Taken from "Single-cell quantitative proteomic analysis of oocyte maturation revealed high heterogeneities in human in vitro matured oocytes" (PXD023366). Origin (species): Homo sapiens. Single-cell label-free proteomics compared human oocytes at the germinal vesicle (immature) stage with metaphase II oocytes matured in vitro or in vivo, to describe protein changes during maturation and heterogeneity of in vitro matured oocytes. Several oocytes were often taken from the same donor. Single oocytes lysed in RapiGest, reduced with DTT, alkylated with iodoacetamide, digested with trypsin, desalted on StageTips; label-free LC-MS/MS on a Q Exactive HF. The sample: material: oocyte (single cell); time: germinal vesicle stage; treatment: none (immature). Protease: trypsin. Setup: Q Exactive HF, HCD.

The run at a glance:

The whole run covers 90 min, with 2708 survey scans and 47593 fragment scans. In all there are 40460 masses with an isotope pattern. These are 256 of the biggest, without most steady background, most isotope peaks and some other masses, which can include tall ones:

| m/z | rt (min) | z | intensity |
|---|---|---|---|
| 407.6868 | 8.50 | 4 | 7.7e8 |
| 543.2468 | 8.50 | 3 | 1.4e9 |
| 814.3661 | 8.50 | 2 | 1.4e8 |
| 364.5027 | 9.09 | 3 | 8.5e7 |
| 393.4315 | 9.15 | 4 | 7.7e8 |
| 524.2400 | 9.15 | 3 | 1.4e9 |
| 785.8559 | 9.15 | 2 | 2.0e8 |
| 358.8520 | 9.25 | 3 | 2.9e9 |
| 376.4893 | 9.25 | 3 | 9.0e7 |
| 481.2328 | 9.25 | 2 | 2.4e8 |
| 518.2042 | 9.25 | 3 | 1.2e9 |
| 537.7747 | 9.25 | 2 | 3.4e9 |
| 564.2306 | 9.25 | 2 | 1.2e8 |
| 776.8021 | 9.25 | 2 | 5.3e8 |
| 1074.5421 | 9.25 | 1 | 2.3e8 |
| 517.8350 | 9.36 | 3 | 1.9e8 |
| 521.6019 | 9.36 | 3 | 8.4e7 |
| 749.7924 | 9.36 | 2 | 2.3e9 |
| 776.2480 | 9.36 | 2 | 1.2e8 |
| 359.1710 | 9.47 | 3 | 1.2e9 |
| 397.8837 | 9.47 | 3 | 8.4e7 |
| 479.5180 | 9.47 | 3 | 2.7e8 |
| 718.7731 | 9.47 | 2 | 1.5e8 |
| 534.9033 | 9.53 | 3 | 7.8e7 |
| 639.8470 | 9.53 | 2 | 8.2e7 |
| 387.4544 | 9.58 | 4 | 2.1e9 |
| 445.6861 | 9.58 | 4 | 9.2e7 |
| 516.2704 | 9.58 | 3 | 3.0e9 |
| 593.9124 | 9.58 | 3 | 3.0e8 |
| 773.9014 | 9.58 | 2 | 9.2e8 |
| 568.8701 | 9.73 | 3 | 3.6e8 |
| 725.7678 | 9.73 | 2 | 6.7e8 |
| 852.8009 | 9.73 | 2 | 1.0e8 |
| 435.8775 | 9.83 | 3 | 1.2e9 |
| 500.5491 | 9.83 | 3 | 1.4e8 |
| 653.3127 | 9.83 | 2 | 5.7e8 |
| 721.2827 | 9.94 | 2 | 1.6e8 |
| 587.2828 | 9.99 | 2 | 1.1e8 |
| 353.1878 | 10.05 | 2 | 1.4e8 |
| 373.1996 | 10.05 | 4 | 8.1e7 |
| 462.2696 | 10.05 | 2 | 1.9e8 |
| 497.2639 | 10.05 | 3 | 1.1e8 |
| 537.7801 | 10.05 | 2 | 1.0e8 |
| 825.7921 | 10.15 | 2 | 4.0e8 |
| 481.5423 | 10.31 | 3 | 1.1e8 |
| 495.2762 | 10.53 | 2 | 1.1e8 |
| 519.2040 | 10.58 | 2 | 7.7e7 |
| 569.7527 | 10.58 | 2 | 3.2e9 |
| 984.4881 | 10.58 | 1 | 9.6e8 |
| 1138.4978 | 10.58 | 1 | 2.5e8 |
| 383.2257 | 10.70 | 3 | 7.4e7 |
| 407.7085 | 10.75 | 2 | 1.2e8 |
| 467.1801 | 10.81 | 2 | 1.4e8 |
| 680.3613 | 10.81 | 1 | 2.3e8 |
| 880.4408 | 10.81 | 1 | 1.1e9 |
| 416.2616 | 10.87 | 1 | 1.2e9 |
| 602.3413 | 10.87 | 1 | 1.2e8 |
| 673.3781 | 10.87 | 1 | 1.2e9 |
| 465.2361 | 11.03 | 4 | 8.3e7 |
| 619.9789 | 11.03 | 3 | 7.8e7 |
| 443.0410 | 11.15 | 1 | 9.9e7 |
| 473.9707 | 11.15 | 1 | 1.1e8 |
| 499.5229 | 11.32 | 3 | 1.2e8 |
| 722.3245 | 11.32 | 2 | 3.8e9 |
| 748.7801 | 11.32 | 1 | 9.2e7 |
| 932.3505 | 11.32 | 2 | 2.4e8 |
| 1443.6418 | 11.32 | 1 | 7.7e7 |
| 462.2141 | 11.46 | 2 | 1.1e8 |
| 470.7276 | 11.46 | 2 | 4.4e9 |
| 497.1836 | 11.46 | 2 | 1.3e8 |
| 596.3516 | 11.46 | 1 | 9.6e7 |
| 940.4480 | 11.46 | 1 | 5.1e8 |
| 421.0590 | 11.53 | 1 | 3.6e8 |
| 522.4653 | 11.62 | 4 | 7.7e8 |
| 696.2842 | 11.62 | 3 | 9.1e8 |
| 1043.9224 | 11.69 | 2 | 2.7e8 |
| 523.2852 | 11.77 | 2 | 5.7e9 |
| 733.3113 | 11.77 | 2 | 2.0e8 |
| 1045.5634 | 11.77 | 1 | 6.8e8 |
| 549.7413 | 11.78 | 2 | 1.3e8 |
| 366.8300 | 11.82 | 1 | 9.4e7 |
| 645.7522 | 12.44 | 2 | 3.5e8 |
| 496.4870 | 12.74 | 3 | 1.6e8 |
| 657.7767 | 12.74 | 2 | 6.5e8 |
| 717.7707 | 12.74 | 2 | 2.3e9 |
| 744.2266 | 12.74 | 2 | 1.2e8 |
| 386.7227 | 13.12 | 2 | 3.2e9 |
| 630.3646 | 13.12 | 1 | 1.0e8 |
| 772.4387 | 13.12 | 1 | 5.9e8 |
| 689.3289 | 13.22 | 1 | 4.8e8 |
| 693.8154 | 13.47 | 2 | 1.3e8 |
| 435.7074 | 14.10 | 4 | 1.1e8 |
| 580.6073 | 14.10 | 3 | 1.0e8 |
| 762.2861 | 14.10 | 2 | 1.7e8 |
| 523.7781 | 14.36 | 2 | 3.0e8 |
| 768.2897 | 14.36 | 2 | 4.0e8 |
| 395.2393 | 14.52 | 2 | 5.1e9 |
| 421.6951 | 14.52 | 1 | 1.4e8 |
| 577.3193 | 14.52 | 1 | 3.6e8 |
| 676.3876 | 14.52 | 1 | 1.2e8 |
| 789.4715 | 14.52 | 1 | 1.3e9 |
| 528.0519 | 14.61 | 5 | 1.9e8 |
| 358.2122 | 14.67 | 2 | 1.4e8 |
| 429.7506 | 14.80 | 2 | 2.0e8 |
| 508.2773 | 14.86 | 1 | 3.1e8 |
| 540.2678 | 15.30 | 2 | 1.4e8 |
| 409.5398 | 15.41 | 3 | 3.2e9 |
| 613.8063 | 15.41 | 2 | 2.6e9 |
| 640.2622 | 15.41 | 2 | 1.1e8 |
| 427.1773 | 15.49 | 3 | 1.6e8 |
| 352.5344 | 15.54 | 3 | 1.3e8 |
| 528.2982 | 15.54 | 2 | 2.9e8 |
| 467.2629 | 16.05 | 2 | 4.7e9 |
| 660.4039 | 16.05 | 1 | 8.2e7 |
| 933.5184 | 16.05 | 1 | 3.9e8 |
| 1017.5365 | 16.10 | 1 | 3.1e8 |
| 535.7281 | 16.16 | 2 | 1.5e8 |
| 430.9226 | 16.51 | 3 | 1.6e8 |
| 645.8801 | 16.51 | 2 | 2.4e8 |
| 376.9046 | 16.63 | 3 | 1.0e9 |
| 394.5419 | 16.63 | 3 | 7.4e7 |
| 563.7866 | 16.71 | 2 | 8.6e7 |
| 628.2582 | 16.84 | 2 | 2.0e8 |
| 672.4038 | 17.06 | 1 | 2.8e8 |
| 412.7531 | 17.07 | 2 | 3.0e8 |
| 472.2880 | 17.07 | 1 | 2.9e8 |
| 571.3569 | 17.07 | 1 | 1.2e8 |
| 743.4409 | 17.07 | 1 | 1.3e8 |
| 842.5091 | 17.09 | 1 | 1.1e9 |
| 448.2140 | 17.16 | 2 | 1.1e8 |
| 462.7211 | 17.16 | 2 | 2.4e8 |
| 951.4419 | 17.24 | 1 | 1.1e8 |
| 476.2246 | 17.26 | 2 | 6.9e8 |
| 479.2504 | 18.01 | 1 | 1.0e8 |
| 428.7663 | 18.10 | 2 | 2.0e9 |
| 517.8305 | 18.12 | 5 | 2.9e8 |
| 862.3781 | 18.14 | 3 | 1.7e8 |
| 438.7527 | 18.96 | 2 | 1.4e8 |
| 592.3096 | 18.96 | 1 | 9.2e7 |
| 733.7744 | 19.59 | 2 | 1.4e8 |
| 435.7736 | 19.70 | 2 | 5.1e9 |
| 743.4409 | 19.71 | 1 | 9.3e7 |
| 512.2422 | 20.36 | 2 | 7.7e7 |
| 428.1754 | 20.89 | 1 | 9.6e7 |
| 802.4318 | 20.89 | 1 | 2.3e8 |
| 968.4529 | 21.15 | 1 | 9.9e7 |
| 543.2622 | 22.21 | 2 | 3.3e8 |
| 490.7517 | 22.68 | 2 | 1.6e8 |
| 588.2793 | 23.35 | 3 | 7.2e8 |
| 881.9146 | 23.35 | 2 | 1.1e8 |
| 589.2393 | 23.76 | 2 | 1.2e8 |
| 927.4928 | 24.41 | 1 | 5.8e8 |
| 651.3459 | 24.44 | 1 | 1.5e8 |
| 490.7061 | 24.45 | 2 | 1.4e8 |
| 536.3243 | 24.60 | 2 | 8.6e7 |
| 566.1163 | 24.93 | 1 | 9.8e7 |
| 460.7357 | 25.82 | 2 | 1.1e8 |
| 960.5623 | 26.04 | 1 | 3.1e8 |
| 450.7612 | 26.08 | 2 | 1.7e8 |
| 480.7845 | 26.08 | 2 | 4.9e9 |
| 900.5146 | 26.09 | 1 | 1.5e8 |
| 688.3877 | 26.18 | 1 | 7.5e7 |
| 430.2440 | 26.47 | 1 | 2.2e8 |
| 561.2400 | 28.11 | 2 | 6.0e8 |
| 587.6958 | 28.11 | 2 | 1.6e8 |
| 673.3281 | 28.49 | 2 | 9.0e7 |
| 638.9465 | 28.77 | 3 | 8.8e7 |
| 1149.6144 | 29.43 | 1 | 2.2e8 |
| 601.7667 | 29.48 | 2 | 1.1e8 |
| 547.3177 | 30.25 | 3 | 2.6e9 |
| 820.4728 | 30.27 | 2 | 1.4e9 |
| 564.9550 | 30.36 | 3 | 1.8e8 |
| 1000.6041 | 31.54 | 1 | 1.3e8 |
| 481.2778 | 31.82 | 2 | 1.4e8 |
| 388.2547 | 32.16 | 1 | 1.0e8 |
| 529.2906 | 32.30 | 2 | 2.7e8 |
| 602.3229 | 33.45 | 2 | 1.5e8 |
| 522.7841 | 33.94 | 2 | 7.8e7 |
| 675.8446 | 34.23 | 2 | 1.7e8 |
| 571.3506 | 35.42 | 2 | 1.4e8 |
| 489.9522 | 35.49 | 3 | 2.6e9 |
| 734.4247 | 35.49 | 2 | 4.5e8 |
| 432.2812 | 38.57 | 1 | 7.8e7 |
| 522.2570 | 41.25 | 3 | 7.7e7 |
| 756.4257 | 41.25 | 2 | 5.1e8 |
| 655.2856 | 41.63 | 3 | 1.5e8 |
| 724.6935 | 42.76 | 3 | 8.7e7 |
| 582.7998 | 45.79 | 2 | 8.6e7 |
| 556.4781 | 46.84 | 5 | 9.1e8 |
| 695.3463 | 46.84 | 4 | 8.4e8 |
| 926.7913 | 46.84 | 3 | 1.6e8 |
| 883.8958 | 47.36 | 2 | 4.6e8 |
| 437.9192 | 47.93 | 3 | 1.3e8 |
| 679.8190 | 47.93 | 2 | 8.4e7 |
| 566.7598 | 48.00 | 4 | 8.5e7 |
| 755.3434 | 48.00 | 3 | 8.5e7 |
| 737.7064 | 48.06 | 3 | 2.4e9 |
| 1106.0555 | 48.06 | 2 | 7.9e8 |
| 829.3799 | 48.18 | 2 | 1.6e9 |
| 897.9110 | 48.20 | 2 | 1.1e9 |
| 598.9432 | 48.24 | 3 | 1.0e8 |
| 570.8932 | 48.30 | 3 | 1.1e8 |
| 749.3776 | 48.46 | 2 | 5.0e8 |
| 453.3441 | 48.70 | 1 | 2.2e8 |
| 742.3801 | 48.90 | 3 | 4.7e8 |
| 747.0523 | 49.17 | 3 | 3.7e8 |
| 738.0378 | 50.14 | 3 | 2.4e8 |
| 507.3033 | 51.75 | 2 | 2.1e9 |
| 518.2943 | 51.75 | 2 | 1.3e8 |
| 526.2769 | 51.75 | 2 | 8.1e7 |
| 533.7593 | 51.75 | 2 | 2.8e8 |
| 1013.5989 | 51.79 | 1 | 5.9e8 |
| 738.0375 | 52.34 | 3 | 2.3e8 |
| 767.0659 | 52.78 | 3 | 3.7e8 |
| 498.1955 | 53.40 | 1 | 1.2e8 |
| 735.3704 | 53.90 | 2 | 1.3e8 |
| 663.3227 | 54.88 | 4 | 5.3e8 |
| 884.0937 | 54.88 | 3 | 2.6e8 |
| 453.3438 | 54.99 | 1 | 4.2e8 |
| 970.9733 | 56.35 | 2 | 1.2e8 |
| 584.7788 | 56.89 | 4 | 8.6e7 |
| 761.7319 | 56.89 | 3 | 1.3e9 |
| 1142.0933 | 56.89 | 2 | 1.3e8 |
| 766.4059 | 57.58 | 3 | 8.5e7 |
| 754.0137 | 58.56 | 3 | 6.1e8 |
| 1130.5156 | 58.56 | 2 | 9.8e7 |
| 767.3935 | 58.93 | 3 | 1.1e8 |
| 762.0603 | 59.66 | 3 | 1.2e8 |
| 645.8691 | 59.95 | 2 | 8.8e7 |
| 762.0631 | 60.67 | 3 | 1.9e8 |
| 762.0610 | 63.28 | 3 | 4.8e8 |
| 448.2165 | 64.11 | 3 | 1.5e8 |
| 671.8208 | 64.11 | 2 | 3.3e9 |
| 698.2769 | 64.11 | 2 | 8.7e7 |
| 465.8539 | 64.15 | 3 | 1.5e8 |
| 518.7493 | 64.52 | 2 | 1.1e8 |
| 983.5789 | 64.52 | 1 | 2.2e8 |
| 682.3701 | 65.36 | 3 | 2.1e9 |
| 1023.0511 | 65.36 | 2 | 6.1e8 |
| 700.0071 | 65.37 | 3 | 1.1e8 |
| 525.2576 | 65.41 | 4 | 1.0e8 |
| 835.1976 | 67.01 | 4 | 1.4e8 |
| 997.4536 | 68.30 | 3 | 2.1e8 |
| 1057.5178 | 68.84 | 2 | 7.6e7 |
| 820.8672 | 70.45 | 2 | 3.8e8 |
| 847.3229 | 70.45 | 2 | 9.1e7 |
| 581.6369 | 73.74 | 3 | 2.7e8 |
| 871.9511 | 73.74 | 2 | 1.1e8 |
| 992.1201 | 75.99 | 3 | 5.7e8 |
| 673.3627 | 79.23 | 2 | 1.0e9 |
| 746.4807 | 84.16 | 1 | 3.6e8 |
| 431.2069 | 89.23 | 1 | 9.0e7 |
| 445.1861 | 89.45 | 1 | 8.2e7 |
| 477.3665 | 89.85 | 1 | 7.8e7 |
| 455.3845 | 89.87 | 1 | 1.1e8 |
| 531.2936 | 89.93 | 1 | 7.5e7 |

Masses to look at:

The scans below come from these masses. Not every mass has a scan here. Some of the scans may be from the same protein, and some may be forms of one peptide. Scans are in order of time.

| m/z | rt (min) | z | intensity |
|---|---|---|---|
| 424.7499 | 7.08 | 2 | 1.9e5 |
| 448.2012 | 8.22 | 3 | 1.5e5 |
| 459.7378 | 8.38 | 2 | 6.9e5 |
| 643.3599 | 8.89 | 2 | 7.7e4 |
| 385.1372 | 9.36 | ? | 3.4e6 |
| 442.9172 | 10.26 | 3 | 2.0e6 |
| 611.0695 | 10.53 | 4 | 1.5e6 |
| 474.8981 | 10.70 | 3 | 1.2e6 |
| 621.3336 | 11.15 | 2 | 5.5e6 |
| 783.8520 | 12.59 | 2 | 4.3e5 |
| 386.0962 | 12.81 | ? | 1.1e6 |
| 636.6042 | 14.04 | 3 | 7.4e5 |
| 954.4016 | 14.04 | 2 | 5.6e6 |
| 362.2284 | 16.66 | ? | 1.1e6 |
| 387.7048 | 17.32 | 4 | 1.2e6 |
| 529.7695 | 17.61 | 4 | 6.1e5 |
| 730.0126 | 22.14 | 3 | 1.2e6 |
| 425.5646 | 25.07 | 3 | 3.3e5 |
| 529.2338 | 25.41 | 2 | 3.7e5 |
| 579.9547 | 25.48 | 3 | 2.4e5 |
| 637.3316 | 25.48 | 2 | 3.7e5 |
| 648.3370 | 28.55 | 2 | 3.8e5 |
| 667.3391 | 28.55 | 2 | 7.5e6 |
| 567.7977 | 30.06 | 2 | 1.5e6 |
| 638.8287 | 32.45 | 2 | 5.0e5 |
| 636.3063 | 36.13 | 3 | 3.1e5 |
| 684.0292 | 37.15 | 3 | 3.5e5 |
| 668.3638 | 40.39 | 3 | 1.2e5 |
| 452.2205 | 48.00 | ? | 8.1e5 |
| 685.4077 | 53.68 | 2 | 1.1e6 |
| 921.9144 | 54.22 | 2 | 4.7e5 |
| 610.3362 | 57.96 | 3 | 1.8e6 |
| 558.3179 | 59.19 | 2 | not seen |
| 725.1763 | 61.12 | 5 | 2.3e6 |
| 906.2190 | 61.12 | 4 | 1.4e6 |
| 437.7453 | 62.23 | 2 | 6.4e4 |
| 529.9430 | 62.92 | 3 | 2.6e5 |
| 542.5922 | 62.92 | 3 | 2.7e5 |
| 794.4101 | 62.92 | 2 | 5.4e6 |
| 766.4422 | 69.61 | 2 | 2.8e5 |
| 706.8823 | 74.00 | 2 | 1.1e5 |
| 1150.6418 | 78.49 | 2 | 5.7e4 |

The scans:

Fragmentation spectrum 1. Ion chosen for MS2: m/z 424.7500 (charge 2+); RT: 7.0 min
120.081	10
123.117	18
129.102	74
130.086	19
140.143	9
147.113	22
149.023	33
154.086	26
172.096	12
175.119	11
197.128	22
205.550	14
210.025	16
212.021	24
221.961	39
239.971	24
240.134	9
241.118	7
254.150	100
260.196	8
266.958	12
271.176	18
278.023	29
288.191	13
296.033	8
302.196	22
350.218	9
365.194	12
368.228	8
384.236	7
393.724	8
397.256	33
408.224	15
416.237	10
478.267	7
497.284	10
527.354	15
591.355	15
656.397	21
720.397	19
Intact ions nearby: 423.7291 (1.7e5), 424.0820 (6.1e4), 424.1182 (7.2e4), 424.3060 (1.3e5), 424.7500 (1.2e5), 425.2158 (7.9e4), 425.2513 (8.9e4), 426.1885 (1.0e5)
Sequence: KEIAM[+15.9949]IK (confidence 90%)
Peak identities:
* 129.102 = y1-H2O
* 130.086 = y1-NH3
* 147.113 = y1
* 240.134 = b2-H2O
* 241.118 = b2-NH3
* 260.196 = y2
* 416.237 = parent-NH3²⁺
* 478.267 = y4
* 527.354 = y5-CH4SO
* 591.355 = y5
* 656.397 = y6-CH4SO
* 720.397 = y6

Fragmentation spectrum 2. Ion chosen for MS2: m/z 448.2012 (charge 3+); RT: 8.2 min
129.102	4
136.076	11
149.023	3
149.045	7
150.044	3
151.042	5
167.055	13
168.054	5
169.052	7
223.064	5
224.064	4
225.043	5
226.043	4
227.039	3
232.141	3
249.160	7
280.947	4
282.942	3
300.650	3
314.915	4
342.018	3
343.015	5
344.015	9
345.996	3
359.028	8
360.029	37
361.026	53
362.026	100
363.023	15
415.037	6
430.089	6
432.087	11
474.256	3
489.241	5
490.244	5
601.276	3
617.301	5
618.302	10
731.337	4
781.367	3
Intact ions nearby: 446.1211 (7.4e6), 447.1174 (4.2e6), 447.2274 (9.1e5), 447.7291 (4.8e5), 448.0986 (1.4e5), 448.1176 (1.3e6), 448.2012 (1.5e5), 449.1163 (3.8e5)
Sequence: SC[+57.0215]NLHPC[+57.0215]PETK (confidence 60%); or none of these (confidence 40%)
Peak identities:
* 129.102 = y1-H2O
* 474.256 = y4
* 731.337 = y6

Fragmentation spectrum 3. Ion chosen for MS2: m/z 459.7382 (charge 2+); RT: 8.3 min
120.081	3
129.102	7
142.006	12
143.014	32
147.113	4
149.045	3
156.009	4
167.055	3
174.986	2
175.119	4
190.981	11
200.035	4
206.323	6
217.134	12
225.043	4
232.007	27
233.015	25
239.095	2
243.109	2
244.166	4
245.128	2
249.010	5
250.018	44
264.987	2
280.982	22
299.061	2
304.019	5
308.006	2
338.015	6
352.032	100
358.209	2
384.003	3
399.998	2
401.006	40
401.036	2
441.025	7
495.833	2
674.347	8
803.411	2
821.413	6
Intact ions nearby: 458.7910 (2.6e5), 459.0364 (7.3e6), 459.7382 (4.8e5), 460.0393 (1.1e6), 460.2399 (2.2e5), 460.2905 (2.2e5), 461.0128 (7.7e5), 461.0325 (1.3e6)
Sequence: PFSTQNPK (confidence 80%); or none of these (confidence 20%)
Peak identities:
* 120.081 = immonium F
* 129.102 = y1-H2O
* 147.113 = y1
* 217.134 = a2
* 244.166 = y2
* 245.128 = b2
* 358.209 = y3
* 674.347 = y6
* 803.411 = y7-H2O
* 821.413 = y7

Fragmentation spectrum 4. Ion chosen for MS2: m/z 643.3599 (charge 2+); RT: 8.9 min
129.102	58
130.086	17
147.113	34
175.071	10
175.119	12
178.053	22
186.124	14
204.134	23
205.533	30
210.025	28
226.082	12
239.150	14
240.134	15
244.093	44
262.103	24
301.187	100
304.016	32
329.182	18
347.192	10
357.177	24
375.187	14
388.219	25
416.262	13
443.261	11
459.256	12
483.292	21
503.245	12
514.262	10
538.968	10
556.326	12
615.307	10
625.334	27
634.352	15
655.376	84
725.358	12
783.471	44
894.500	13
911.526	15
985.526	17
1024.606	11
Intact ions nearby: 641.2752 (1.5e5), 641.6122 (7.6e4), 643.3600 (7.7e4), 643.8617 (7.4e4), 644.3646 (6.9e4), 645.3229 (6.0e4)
Sequence: SSSLQKPVASPGK (confidence 99%)
Peak identities:
* 129.102 = y1-H2O
* 130.086 = y1-NH3
* 147.113 = y1
* 175.071 = b2
* 186.124 = y2-H2O
* 204.134 = y2
* 244.093 = b3-H2O
* 262.103 = b3
* 301.187 = y3
* 329.182 = int SLQ
* 347.192 = a4
* 357.177 = b4-H2O
* 375.187 = b4
* 388.219 = y4
* 459.256 = y5
* 503.245 = b5
* 556.326 = y11²⁺
* 634.352 = parent-H2O²⁺
* 655.376 = y7
* 783.471 = y8
* 894.500 = y9-NH3
* 911.526 = y9
* 985.526 = b10
* 1024.606 = y10

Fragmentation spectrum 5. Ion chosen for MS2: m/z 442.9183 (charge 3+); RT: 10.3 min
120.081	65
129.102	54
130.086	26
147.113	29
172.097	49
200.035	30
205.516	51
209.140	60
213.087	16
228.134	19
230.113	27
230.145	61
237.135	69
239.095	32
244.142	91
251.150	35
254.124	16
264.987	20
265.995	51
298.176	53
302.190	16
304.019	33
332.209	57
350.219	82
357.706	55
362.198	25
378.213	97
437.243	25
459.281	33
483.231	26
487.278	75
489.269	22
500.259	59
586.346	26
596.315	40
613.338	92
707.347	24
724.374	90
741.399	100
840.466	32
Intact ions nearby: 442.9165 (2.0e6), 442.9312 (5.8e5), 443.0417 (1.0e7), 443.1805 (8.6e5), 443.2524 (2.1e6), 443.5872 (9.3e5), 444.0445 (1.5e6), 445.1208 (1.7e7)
Sequence: HVLHVQLNRPN (confidence 99%)
Peak identities:
* 209.140 = a2
* 213.087 = y2-NH3
* 228.134 = int VQ
* 230.113 = y2
* 237.135 = b2
* 244.142 = b4²⁺
* 251.150 = int LH
* 332.209 = b3-H2O
* 350.219 = b3
* 357.706 = b6²⁺
* 437.243 = parent-NH3³⁺
* 459.281 = a4
* 483.231 = y4-NH3
* 487.278 = b4
* 489.269 = y8²⁺
* 500.259 = y4
* 586.346 = b5
* 596.315 = y5-NH3
* 613.338 = y5
* 724.374 = y6-NH3
* 741.399 = y6
* 840.466 = y7

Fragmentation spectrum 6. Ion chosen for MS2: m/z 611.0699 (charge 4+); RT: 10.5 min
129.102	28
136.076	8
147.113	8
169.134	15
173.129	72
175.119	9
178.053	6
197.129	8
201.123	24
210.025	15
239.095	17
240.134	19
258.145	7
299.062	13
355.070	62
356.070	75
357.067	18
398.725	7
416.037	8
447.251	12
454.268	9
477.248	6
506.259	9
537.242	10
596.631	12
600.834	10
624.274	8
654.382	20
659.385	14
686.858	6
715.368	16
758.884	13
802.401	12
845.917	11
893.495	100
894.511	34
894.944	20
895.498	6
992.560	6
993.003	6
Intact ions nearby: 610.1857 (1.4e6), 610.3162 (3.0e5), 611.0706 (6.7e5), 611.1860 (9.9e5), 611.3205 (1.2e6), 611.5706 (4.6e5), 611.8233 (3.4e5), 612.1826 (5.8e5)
Sequence: TVEKPVPSSSGGDAHVPHGSQVIR (confidence 99%)
Peak identities:
* 169.134 = int PV-CO
* 173.129 = a2
* 175.119 = y1
* 197.129 = int PV
* 201.123 = b2
* 240.134 = int EK-H2O
* 258.145 = int EK
* 398.725 = y7²⁺
* 447.251 = y8²⁺
* 454.268 = int VEKP
* 477.248 = y14³⁺
* 506.259 = y15³⁺
* 596.631 = y18³⁺
* 600.834 = y11²⁺
* 654.382 = b6
* 659.385 = y6
* 686.858 = y13²⁺
* 715.368 = y14²⁺
* 758.884 = y15²⁺
* 802.401 = y16²⁺
* 845.917 = y17²⁺
* 893.495 = y8
* 992.560 = y9

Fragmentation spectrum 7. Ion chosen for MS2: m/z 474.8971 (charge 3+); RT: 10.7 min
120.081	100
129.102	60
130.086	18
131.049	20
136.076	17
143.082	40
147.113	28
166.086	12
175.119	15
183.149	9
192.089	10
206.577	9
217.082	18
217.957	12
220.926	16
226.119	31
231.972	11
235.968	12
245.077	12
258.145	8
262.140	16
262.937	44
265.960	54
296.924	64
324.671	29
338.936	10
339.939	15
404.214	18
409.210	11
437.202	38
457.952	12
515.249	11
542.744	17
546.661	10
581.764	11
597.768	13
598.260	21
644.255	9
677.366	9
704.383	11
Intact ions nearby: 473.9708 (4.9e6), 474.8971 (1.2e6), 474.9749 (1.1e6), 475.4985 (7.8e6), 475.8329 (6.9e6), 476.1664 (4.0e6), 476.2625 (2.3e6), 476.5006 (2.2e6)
Sequence: LPQTSDDEKKDF (confidence 90%)
Peak identities:
* 120.081 = immonium F
* 166.086 = y1
* 183.149 = a2
* 324.671 = y5-H2O²⁺
* 409.210 = y3
* 437.202 = y11³⁺
* 542.744 = y9²⁺
* 597.768 = y10-H2O²⁺
* 598.260 = y10-NH3²⁺
* 644.255 = int PQTSDD

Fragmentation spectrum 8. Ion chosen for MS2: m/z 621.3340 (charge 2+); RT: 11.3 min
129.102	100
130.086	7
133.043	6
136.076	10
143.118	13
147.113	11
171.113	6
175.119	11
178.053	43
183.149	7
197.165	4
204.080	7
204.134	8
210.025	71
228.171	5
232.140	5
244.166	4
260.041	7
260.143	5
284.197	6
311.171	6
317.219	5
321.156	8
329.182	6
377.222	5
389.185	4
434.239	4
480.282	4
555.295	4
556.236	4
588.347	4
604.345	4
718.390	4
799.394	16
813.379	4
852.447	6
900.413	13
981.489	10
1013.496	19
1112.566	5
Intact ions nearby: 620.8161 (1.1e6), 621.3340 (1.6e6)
Sequence: KVISSGYEMVK picked at isotope +1 (confidence 99%)
Peak identities:
* 129.102 = y1-H2O
* 130.086 = y1-NH3
* 136.076 = immonium Y
* 147.113 = y1
* 228.171 = b2
* 377.222 = y3
* 813.379 = y7
* 900.413 = y8
* 1013.496 = y9
* 1112.566 = y10

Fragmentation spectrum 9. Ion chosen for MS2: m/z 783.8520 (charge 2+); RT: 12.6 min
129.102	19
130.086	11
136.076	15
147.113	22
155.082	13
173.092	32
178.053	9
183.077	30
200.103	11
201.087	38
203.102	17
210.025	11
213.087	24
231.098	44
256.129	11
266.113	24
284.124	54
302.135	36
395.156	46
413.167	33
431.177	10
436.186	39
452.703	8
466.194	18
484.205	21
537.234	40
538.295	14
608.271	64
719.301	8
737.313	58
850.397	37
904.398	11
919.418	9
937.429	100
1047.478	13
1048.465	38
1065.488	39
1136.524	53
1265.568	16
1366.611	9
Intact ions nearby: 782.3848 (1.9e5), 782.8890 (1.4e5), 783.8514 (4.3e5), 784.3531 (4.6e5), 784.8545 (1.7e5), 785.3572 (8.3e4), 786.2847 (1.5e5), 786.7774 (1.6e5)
Sequence: EATEAQSLEATC[+57.0215]EK (confidence 99%)
Peak identities:
* 129.102 = y1-H2O
* 130.086 = y1-NH3
* 147.113 = y1
* 173.092 = a2
* 183.077 = b2-H2O
* 200.103 = int AQ
* 201.087 = b2
* 203.102 = int TE-CO
* 213.087 = int TE-H2O
* 231.098 = int TE
* 284.124 = b3-H2O
* 302.135 = b3
* 413.167 = b4-H2O
* 431.177 = b4
* 436.186 = y3
* 484.205 = b5-H2O
* 537.234 = y4
* 608.271 = y5
* 719.301 = y6-H2O
* 737.313 = y6
* 850.397 = y7
* 919.418 = y8-H2O
* 937.429 = y8
* 1047.478 = y9-H2O
* 1048.465 = y9-NH3
* 1065.488 = y9
* 1136.524 = y10
* 1265.568 = y11
* 1366.611 = y12

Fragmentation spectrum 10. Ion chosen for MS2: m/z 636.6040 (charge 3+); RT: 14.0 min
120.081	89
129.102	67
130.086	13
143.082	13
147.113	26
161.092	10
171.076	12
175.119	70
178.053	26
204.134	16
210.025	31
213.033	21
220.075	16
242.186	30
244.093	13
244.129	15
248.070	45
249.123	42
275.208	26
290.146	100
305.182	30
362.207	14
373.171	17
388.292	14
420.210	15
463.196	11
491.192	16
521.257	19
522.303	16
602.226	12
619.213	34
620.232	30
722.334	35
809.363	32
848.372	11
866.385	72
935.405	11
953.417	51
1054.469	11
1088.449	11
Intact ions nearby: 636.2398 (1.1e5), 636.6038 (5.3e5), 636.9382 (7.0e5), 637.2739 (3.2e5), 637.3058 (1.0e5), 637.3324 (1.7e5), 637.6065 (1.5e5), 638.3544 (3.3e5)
Sequence: SC[+57.0215]SGVEFSTSGSSNTDTGK (confidence 99%)
Peak identities:
* 120.081 = immonium F
* 129.102 = y1-H2O
* 130.086 = y1-NH3
* 147.113 = y1
* 204.134 = y2
* 220.075 = a2
* 244.129 = int SGV
* 248.070 = b2
* 305.182 = y3
* 373.171 = int SGVE
* 420.210 = y4
* 463.196 = a5
* 491.192 = b5
* 521.257 = y5
* 602.226 = b6-H2O
* 620.232 = b6
* 722.334 = y7
* 809.363 = y8
* 848.372 = y9-H2O
* 866.385 = y9
* 935.405 = y10-H2O
* 953.417 = y10
* 1054.469 = y11

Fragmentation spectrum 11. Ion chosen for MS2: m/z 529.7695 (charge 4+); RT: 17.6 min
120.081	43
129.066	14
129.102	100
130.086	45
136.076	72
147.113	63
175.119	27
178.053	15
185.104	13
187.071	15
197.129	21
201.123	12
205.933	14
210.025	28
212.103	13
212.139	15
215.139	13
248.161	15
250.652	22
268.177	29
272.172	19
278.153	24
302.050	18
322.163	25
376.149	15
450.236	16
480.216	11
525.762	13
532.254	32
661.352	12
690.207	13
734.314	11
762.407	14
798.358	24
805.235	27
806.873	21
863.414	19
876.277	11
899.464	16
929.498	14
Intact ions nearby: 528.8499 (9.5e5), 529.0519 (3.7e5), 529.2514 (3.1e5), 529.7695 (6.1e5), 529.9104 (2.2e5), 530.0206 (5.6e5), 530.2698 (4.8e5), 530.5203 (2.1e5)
Sequence: KRPYDSDNLQHEELLMK (confidence 90%)
Peak identities:
* 129.102 = y1-H2O
* 130.086 = y1-NH3
* 136.076 = immonium Y
* 147.113 = y1
* 268.177 = b2-NH3
* 278.153 = y2
* 322.163 = b5-NH3²⁺
* 376.149 = int PYD
* 450.236 = y7²⁺
* 480.216 = b8-NH3²⁺
* 532.254 = int RPYD
* 762.407 = y6
* 798.358 = b13-NH3²⁺
* 806.873 = b13²⁺
* 863.414 = b14²⁺
* 899.464 = y7

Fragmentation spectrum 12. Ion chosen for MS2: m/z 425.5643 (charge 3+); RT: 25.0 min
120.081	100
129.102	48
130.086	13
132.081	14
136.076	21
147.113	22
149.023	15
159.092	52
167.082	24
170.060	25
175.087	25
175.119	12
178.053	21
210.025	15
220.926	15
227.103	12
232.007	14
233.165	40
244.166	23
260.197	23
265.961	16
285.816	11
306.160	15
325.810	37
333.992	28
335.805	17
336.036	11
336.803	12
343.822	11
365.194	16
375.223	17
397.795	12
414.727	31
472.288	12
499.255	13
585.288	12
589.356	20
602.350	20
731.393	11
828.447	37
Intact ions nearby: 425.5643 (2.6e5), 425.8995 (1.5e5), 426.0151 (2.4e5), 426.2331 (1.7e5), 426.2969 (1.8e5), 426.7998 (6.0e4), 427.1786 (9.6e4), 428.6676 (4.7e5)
Sequence: LFWPETEKPK (confidence 99%)
Peak identities:
* 120.081 = immonium F
* 129.102 = y1-H2O
* 130.086 = y1-NH3
* 147.113 = y1
* 159.092 = immonium W
* 227.103 = int PE
* 233.165 = a2
* 244.166 = y2
* 414.727 = y7²⁺
* 499.255 = y8-NH3²⁺
* 585.288 = int PETEK
* 602.350 = y5
* 731.393 = y6
* 828.447 = y7

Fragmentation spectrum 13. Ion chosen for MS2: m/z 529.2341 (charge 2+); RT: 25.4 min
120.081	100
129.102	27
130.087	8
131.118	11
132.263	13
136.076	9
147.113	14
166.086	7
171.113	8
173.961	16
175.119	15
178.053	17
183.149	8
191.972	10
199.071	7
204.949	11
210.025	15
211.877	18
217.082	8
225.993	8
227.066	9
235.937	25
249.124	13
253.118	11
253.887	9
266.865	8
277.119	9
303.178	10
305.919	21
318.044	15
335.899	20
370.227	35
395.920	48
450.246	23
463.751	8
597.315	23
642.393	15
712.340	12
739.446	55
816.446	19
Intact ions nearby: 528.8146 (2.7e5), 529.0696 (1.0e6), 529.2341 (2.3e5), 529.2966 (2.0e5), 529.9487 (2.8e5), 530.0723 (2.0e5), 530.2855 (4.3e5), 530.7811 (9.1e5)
Sequence: EDTDFFQR (confidence 99%)
Peak identities:
* 120.081 = immonium F
* 175.119 = y1
* 217.082 = a2
* 227.066 = b2-H2O
* 303.178 = y2
* 450.246 = y3
* 597.315 = y4
* 712.340 = y5

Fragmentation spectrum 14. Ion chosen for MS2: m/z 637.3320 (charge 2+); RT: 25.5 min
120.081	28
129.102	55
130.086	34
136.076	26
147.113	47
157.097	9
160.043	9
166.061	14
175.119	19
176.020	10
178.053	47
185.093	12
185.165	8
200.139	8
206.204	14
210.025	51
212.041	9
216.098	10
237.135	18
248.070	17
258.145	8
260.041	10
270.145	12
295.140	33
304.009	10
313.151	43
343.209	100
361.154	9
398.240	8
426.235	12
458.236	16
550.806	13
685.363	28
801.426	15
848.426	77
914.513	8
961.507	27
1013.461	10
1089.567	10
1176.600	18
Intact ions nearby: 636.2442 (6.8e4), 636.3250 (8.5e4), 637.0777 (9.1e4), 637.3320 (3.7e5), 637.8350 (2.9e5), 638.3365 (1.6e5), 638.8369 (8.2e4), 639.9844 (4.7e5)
Sequence: PSQIYNIDPAR (confidence 99%)
Peak identities:
* 136.076 = immonium Y
* 157.097 = a2
* 175.119 = y1
* 185.093 = b2
* 216.098 = int SQ
* 295.140 = b3-H2O
* 313.151 = b3
* 343.209 = y3
* 398.240 = a4
* 426.235 = b4
* 458.236 = y4
* 685.363 = y6
* 848.426 = y7
* 961.507 = y8
* 1089.567 = y9
* 1176.600 = y10

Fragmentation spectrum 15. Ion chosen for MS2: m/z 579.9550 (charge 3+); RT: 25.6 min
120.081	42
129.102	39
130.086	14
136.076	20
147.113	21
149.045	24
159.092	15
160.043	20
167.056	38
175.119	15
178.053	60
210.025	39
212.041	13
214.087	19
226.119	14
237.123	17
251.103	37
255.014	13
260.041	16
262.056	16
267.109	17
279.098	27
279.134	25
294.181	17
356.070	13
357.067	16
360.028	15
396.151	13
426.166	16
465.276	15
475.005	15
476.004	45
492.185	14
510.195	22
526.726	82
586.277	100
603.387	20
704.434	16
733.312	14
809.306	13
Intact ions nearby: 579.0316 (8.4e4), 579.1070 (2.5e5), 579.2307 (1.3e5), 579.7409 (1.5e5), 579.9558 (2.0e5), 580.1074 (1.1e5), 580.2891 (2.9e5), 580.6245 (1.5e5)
Sequence: EHENPSDPQTPLVFK (confidence 99%)
Peak identities:
* 120.081 = immonium F
* 129.102 = y1-H2O
* 130.086 = y1-NH3
* 147.113 = y1
* 267.109 = b2
* 294.181 = y2
* 396.151 = b3
* 465.276 = y8²⁺
* 492.185 = b4-H2O
* 510.195 = b4
* 603.387 = y5
* 704.434 = y6
* 809.306 = b7

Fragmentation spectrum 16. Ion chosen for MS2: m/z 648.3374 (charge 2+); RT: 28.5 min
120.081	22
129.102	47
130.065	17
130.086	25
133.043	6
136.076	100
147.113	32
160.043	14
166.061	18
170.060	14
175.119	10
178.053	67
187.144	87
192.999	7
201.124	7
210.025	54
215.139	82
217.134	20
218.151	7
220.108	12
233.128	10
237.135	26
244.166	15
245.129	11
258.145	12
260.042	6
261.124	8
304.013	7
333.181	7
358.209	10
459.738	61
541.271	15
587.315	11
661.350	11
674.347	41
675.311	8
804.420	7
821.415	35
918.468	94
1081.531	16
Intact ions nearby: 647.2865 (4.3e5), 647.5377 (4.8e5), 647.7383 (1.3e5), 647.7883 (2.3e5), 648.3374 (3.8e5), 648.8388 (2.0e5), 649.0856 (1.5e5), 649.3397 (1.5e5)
Sequence: TLYPFSTQNPK (confidence 99%)
Peak identities:
* 120.081 = immonium F
* 129.102 = y1-H2O
* 130.086 = y1-NH3
* 136.076 = immonium Y
* 147.113 = y1
* 187.144 = a2
* 215.139 = b2
* 217.134 = int PF-CO
* 233.128 = int YP-CO
* 244.166 = y2
* 245.129 = int PF
* 261.124 = int YP
* 358.209 = y3
* 459.738 = y8²⁺
* 541.271 = y9²⁺
* 587.315 = y5
* 674.347 = y6
* 675.311 = int PFSTQN
* 821.415 = y7
* 918.468 = y8
* 1081.531 = y9

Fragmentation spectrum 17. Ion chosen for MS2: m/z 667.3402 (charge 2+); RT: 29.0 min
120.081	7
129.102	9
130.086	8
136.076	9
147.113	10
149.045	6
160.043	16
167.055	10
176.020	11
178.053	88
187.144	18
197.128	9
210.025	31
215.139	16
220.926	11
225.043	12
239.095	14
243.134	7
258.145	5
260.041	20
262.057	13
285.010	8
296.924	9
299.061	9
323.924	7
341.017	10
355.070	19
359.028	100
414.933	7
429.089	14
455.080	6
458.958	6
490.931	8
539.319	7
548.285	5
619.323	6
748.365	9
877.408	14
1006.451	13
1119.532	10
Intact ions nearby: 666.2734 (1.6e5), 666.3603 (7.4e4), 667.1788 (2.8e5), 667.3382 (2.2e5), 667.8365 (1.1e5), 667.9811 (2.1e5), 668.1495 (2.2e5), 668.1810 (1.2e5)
Sequence: LTLEEEAC[+57.0215]LQK (confidence 99%)
Peak identities:
* 129.102 = y1-H2O
* 130.086 = y1-NH3
* 147.113 = y1
* 187.144 = a2
* 197.128 = b2-H2O
* 215.139 = b2
* 258.145 = y2-NH3
* 548.285 = y4
* 619.323 = y5
* 748.365 = y6
* 877.408 = y7
* 1006.451 = y8
* 1119.532 = y9

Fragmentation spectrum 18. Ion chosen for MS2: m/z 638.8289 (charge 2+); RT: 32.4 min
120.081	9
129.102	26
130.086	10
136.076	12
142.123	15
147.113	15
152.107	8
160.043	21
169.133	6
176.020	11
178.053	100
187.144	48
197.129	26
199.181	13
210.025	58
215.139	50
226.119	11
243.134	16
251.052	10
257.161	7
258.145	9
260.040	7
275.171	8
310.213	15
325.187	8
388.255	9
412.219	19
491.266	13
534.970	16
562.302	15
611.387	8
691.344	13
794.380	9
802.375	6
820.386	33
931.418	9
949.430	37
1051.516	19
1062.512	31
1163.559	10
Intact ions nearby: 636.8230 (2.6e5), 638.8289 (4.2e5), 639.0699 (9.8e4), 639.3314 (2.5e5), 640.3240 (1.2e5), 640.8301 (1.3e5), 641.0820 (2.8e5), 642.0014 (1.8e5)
Against scan 17, the neutral mass is about 57.02 Da lighter. The peaks in common include that scan's b2 and y1. Moved by the same mass: scan 17's y4 to 491.266, y5 to 562.302, y6 to 691.344, y7 to 820.386, y8 to 949.430.
Sequence: LTLEEEACLQK (confidence 99%)
Peak identities:
* 129.102 = y1-H2O
* 130.086 = y1-NH3
* 147.113 = y1
* 187.144 = a2
* 197.129 = b2-H2O
* 215.139 = b2
* 243.134 = int LE
* 257.161 = y2-H2O
* 258.145 = y2-NH3
* 275.171 = y2
* 310.213 = b3-H2O
* 388.255 = y3
* 491.266 = y4
* 562.302 = y5
* 691.344 = y6
* 802.375 = y7-H2O
* 820.386 = y7
* 931.418 = y8-H2O
* 949.430 = y8
* 1062.512 = y9
* 1163.559 = y10

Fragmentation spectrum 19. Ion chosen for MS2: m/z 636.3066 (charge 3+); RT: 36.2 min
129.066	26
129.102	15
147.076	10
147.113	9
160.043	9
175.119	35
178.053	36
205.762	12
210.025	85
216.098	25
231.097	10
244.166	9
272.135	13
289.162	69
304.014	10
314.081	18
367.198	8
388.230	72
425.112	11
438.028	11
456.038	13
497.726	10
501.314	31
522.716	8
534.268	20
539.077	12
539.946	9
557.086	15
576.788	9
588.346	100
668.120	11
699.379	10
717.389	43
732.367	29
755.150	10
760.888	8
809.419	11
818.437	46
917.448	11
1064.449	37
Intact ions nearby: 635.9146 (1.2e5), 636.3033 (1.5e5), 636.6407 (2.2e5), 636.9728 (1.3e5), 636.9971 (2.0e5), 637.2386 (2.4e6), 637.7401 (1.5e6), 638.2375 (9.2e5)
Sequence: EC[+57.0215]PPDTYLSIHQVYGK (confidence 90%)
Peak identities:
* 129.102 = y1-H2O
* 147.113 = y1
* 367.198 = y3
* 539.946 = y14³⁺
* 760.888 = y13²⁺
* 809.419 = y14²⁺

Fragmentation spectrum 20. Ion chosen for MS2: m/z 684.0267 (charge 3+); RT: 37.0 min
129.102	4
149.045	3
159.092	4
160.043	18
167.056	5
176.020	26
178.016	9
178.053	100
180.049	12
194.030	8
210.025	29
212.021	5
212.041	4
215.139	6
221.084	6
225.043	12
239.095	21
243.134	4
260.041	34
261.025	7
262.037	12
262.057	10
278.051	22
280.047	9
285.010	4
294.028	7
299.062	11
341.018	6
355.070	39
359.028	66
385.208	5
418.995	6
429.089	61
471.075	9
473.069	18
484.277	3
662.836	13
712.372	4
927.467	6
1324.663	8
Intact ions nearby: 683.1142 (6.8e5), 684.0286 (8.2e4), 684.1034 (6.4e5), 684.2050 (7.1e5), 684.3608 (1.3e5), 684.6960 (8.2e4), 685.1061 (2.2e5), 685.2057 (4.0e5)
Sequence: IEPSTVVPAQTPWDKPRE (confidence 60%); or none of these (confidence 40%)
Peak identities:
* 159.092 = immonium W
* 215.139 = a2
* 243.134 = b2
* 662.836 = y11²⁺
* 712.372 = y12²⁺
* 927.467 = y7
* 1324.663 = y11

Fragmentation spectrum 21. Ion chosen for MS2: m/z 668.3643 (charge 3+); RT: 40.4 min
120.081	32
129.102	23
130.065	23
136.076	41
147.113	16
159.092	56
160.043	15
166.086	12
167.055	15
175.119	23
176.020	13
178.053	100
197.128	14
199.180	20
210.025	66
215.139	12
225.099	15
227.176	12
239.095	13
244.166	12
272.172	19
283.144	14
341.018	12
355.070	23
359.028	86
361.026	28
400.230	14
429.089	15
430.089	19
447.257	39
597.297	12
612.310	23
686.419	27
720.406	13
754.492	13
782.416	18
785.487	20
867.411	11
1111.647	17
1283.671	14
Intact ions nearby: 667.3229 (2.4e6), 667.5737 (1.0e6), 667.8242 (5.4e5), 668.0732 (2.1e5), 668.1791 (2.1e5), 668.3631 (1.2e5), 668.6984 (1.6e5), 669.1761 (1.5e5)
Sequence: ITAPTHVPLQYIGPN[+0.9840]QPR (confidence 85%); or none of these (confidence 15%)
Peak identities:
* 136.076 = immonium Y
* 175.119 = y1
* 197.128 = b2-H2O
* 215.139 = b2
* 272.172 = y2
* 400.230 = y3
* 612.310 = y5
* 720.406 = b7
* 782.416 = y7
* 1283.671 = y11

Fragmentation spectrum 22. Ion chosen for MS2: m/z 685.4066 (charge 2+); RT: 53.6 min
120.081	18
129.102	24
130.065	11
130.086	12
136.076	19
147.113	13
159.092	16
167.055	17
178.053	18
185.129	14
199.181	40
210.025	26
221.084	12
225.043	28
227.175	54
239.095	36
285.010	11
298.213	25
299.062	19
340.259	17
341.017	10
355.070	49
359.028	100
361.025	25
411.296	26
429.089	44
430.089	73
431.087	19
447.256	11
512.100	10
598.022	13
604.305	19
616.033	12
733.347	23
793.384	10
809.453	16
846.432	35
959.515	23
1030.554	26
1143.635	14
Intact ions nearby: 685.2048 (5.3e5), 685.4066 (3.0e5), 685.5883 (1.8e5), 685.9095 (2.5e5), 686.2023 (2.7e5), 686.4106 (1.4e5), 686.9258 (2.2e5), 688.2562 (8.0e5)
Sequence: LLIALLESNQQK (confidence 99%)
Peak identities:
* 129.102 = y1-H2O
* 130.086 = y1-NH3
* 147.113 = y1
* 199.181 = a2
* 227.175 = b2
* 298.213 = int LIA
* 340.259 = b3
* 411.296 = b4
* 604.305 = y5
* 733.347 = y6
* 846.432 = y7
* 959.515 = y8
* 1030.554 = y9
* 1143.635 = y10

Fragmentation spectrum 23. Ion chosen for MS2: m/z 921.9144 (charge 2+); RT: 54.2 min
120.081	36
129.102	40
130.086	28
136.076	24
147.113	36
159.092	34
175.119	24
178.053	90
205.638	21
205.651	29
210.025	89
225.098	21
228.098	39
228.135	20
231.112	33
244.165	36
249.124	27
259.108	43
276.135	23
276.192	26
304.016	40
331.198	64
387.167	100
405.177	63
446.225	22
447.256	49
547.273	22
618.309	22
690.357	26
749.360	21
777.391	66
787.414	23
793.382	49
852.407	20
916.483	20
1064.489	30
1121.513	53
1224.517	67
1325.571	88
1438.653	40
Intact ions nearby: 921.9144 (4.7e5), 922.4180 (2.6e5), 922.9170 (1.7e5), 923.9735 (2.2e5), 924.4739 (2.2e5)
Sequence: EFQITCGPDSFATDPSK (confidence 99%)
Peak identities:
* 120.081 = immonium F
* 129.102 = y1-H2O
* 130.086 = y1-NH3
* 147.113 = y1
* 249.124 = a2
* 259.108 = b2-H2O
* 276.135 = int FQ
* 331.198 = y3
* 387.167 = b3-H2O
* 405.177 = b3
* 446.225 = y4
* 547.273 = y5
* 618.309 = y6
* 852.407 = y8
* 1064.489 = y10
* 1121.513 = y11
* 1224.517 = y12
* 1325.571 = y13
* 1438.653 = y14

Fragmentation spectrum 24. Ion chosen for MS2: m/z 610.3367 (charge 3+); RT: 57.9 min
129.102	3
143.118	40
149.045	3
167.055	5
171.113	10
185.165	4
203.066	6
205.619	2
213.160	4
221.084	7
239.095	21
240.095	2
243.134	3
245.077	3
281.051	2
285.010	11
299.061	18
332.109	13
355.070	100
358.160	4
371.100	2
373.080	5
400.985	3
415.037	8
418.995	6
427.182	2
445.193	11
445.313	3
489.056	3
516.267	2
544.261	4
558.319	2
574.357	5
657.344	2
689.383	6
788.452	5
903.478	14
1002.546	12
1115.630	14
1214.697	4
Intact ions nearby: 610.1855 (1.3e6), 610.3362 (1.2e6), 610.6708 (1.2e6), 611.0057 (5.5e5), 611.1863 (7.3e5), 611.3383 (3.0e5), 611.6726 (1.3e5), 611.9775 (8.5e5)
Sequence: GLSDELVLVDVDEGKLK (confidence 99%)
Peak identities:
* 129.102 = y1-H2O
* 143.118 = a2
* 171.113 = b2
* 332.109 = int SDE
* 358.160 = int DEL
* 445.193 = int LSDE
* 445.313 = y4
* 558.319 = y10²⁺
* 574.357 = y5
* 689.383 = y6
* 788.452 = y7
* 903.478 = y8
* 1002.546 = y9
* 1115.630 = y10
* 1214.697 = y11

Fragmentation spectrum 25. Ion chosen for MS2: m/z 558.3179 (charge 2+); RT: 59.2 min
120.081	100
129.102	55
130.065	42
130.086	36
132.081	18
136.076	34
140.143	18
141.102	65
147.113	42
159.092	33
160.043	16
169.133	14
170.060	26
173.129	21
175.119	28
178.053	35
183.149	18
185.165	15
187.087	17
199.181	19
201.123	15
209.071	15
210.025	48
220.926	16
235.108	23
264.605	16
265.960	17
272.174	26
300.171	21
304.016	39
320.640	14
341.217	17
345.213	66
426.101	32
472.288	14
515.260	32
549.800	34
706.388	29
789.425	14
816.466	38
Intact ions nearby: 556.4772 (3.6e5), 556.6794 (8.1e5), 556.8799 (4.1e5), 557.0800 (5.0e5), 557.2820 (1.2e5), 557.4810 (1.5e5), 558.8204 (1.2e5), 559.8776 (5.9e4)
Sequence: LWNLLMPTK (confidence 90%)
Peak identities:
* 129.102 = y1-H2O
* 130.086 = y1-NH3
* 147.113 = y1
* 159.092 = immonium W
* 272.174 = a2
* 300.171 = b2
* 341.217 = int NLL
* 345.213 = y3
* 549.800 = parent-NH3²⁺
* 816.466 = y7

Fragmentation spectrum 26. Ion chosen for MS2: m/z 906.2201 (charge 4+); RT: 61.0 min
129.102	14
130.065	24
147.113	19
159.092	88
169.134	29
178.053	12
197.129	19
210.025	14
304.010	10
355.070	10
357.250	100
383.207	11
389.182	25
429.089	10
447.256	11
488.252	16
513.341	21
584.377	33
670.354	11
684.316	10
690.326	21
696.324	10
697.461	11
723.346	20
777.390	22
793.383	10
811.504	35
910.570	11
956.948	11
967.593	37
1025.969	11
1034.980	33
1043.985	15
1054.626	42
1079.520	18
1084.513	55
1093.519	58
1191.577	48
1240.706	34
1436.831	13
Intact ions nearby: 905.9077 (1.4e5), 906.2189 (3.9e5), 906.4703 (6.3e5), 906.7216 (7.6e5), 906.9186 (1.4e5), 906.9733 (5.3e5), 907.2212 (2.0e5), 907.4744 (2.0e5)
Sequence: LGIHSESC[+57.0215]HGLILGEHGDSSVPVWSGVNIAGVPLK (confidence 90%)
Peak identities:
* 129.102 = y1-H2O
* 147.113 = y1
* 159.092 = immonium W
* 169.134 = int VP-CO
* 197.129 = int VP
* 357.250 = y3
* 383.207 = int PVW
* 513.341 = y5
* 584.377 = y6
* 696.324 = b20³⁺
* 697.461 = y7
* 811.504 = y8
* 910.570 = y9
* 956.948 = b18²⁺
* 967.593 = y10
* 1034.980 = b20-H2O²⁺
* 1043.985 = b20²⁺
* 1054.626 = y11
* 1084.513 = b21-H2O²⁺
* 1093.519 = b21²⁺
* 1240.706 = y12
* 1436.831 = y14

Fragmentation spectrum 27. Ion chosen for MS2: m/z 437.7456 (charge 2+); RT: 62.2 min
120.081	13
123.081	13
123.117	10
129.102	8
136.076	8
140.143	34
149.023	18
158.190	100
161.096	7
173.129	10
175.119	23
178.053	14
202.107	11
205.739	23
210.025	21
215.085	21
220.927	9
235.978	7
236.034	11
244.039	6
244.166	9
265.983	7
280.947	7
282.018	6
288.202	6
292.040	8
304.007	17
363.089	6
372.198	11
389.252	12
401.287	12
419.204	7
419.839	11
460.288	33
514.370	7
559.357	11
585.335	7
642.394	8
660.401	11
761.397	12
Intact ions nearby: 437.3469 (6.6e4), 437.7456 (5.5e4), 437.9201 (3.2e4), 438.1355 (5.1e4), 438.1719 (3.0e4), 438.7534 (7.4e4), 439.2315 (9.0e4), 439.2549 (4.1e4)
Sequence: not identified

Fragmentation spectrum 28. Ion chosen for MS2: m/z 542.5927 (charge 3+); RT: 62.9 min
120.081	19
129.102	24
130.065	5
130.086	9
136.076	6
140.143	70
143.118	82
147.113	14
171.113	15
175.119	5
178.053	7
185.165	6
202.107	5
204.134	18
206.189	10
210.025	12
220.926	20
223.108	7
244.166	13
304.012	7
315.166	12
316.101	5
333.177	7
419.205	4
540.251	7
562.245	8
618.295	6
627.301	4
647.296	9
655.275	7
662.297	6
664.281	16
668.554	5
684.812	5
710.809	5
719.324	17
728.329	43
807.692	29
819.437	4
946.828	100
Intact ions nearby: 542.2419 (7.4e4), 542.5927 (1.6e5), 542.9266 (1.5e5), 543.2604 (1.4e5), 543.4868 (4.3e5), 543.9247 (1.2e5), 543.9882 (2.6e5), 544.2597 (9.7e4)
Sequence: GLSDELVLVDVDEGK with a calcium ion in place of two protons (+37.947 Da); the site is not settled (confidence 90%)
Peak identities:
* 129.102 = y1-H2O
* 130.086 = y1-NH3
* 143.118 = a2
* 147.113 = y1
* 171.113 = b2
* 204.134 = y2
* 315.166 = y3-H2O
* 333.177 = y3
* 618.295 = y11-H2O²⁺
* 627.301 = y11²⁺
* 662.297 = y6
* 684.812 = y12²⁺
* 719.324 = y13-H2O²⁺
* 728.329 = y13²⁺

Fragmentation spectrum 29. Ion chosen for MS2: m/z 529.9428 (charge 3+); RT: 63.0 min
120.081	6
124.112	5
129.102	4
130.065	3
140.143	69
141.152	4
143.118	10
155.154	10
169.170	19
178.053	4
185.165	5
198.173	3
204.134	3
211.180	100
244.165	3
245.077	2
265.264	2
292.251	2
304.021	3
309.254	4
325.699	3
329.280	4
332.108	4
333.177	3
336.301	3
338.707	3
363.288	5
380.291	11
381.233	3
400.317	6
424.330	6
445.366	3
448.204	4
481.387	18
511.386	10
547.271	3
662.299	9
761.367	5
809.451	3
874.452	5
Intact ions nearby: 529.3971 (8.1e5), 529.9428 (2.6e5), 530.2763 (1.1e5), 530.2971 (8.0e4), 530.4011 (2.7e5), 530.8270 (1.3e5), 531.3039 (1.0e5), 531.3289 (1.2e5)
Compared with scan 28, this peptide measures about 37.95 Da lighter. The peaks in common include that scan's y2, y3 and y6.
Sequence: GLSDELVLVDVDEGK (confidence 90%)
Peak identities:
* 129.102 = y1-H2O
* 143.118 = a2
* 204.134 = y2
* 333.177 = y3
* 448.204 = y4
* 547.271 = y5
* 662.299 = y6
* 761.367 = y7
* 874.452 = y8

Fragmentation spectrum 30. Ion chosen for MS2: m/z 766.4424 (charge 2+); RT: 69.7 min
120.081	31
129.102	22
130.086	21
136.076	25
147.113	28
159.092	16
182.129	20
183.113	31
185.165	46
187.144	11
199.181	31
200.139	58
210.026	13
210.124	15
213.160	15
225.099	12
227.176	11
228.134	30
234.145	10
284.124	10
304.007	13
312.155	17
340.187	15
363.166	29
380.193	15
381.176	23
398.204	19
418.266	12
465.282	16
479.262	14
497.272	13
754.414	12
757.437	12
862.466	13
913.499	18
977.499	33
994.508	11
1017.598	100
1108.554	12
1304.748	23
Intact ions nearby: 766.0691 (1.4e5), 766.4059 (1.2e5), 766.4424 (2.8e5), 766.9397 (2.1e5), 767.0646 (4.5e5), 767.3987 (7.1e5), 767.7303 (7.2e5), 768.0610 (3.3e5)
Sequence: QVTSVPELFLTAVK (confidence 90%)
Peak identities:
* 120.081 = immonium F
* 129.102 = y1-H2O
* 130.086 = y1-NH3
* 147.113 = y1
* 200.139 = a2
* 210.124 = b2-H2O
* 228.134 = b2
* 312.155 = b3-NH3
* 340.187 = int PEL
* 398.204 = b4-H2O
* 418.266 = y4
* 497.272 = b5-H2O
* 757.437 = parent-H2O²⁺
* 1017.598 = y9
* 1304.748 = y12

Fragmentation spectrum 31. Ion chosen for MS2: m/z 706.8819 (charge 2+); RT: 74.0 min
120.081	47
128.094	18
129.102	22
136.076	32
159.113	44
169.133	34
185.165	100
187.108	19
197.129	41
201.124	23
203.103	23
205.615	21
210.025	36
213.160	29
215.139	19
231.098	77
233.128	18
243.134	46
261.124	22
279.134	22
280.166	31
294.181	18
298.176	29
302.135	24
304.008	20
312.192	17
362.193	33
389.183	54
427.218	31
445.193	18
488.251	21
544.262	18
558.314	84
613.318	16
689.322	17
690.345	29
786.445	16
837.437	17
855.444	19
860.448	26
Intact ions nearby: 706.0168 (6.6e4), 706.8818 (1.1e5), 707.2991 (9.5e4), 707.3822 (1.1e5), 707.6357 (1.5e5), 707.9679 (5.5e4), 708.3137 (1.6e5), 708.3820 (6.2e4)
Sequence: VSDIEPTIPVTEL (confidence 85%); or none of these (confidence 15%)
Peak identities:
* 159.113 = a2
* 187.108 = b2
* 243.134 = y2-H2O
* 280.166 = int PVT-H2O
* 294.181 = int PTI-H2O
* 298.176 = int PVT
* 302.135 = b3
* 312.192 = int PTI
* 362.193 = y3
* 427.218 = int PVTE
* 445.193 = int SDIE
* 544.262 = b5
* 558.314 = y5
* 837.437 = b8-H2O
* 855.444 = b8

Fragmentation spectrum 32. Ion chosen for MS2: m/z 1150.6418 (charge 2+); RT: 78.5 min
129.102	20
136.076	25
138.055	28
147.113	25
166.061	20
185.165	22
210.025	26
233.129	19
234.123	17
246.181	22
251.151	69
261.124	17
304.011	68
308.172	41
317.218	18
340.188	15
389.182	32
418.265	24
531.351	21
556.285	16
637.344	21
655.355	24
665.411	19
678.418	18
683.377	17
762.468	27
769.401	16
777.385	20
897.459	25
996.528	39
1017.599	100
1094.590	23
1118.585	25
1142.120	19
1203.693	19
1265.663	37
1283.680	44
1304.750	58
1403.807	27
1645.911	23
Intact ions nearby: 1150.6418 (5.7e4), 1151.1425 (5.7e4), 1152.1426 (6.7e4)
Relative to scan 30, the neutral mass is about 768.40 Da heavier. The peaks in common include scan 30's y1, y4, y9 and y12. Shifted by that mass: scan 30's b2 to 996.528 (b9 here).
Sequence: IHGFTVNQVTSVPELFLTAVK (confidence 99%)
Peak identities:
* 129.102 = y1-H2O
* 147.113 = y1
* 246.181 = y2
* 251.151 = b2
* 308.172 = b3
* 317.218 = y3
* 340.188 = int PEL
* 418.265 = y4
* 531.351 = y5
* 556.285 = b5
* 637.344 = b6-H2O
* 655.355 = b6
* 678.418 = y6
* 769.401 = b7
* 897.459 = b8
* 996.528 = b9
* 1017.599 = y9
* 1142.120 = parent-NH3²⁺
* 1203.693 = y11
* 1265.663 = b12-H2O
* 1283.680 = b12
* 1304.750 = y12
* 1403.807 = y13
* 1645.911 = y15

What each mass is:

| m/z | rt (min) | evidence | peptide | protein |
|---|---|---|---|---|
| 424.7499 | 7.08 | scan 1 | KEIAM[+15.9949]IK | ACAD11 (or a close relative) |
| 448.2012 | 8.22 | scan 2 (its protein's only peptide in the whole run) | SC[+57.0215]NLHPC[+57.0215]PETK (uncertain) | PAPLN, if the peptide is right (rests on one peptide) |
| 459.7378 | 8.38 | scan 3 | PFSTQNPK (uncertain) | PITRM1, if the peptide is right |
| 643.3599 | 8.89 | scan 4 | SSSLQKPVASPGK | NDUFAF1 |
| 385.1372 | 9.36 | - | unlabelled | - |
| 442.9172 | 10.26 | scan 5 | HVLHVQLNRPN | ECH1 |
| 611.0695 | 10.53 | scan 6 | TVEKPVPSSSGGDAHVPHGSQVIR | PITRM1 |
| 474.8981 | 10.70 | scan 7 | LPQTSDDEKKDF | SLIRP |
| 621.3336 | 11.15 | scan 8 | KVISSGYEMVK picked at isotope +1 | LDHAL6A |
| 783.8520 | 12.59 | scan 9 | EATEAQSLEATC[+57.0215]EK | MIA2 (or a close relative) |
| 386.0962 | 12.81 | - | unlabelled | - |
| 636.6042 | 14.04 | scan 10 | SC[+57.0215]SGVEFSTSGSSNTDTGK | VDAC2 |
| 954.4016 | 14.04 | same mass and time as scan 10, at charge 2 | SC[+57.0215]SGVEFSTSGSSNTDTGK | VDAC2 |
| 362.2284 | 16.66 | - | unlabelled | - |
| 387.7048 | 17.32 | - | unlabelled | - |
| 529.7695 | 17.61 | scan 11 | KRPYDSDNLQHEELLMK | ELMOD2 |
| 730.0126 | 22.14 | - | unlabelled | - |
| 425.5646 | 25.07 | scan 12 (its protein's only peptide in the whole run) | LFWPETEKPK | SLC28A3 (rests on one peptide) |
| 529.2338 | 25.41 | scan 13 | EDTDFFQR | NDUFAF1 |
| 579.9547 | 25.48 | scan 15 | EHENPSDPQTPLVFK | PITRM1 |
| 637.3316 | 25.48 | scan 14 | PSQIYNIDPAR | SARS2 |
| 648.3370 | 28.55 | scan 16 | TLYPFSTQNPK | PITRM1 |
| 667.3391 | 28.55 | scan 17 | LTLEEEAC[+57.0215]LQK | LDHAL6A |
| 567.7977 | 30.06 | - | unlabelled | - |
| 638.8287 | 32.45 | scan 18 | LTLEEEACLQK | LDHAL6A |
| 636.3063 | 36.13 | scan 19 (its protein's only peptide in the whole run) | EC[+57.0215]PPDTYLSIHQVYGK | ELAPOR2 (rests on one peptide) |
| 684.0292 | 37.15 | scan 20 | IEPSTVVPAQTPWDKPRE (uncertain) | PITRM1, if the peptide is right |
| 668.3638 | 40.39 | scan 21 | ITAPTHVPLQYIGPN[+0.9840]QPR | SARS2 |
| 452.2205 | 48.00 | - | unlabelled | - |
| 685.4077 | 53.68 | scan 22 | LLIALLESNQQK | SARS2 |
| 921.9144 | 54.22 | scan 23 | EFQITCGPDSFATDPSK | PITRM1 |
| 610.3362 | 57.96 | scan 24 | GLSDELVLVDVDEGKLK | LDHAL6A |
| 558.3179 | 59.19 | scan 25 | LWNLLMPTK | ELMOD2 |
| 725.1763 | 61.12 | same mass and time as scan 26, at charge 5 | LGIHSESC[+57.0215]HGLILGEHGDSSVPVWSGVNIAGVPLK | LDHAL6A |
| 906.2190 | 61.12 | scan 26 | LGIHSESC[+57.0215]HGLILGEHGDSSVPVWSGVNIAGVPLK | LDHAL6A |
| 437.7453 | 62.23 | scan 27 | unlabelled | - |
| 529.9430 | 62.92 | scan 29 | GLSDELVLVDVDEGK | LDHAL6A |
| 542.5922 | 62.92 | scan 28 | GLSDELVLVDVDEGK and a calcium ion in place of two protons (+37.947 Da), position not fixed by the fragments | LDHAL6A |
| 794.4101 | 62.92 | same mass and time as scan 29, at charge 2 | GLSDELVLVDVDEGK | LDHAL6A |
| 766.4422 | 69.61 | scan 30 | QVTSVPELFLTAVK | PITRM1 |
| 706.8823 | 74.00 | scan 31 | VSDIEPTIPVTEL | PITRM1 |
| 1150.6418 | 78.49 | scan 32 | IHGFTVNQVTSVPELFLTAVK | PITRM1 |

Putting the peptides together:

- Scans 4 and 13: 2 peptides of Complex I intermediate-associated protein 30, mitochondrial (NDUFAF1, Q9Y375). These scans cover residues 36-48 and 225-232 of its 327 residues.
- Scans 6, 15, 16, 23, 30, 31 and 32: 7 peptides of Presequence protease, mitochondrial (PITRM1, Q5JRX3). These scans cover residues 46-66, 144-154, 185-199, 308-324, 562-574 and 817-840 of its 1037 residues. Scans 3 and 20 may belong here too.
- Scans 8, 17, 18, 24, 26, 28 and 29: 5 peptides of L-lactate dehydrogenase A-like 6A (LDHAL6A, Q6ZMR3). These scans cover residues 43-59, 178-212, 233-243 and 308-318 of its 332 residues.
- Scans 11 and 25: 2 peptides of ELMO domain-containing protein 2 (ELMOD2, Q8IZ81). These scans cover residues 117-142 of its 293 residues.
- Scans 14, 21 and 22: 3 peptides of Serine--tRNA ligase, mitochondrial (SARS2, Q9NP81). These scans cover residues 280-290, 460-471 and 490-507 of its 518 residues.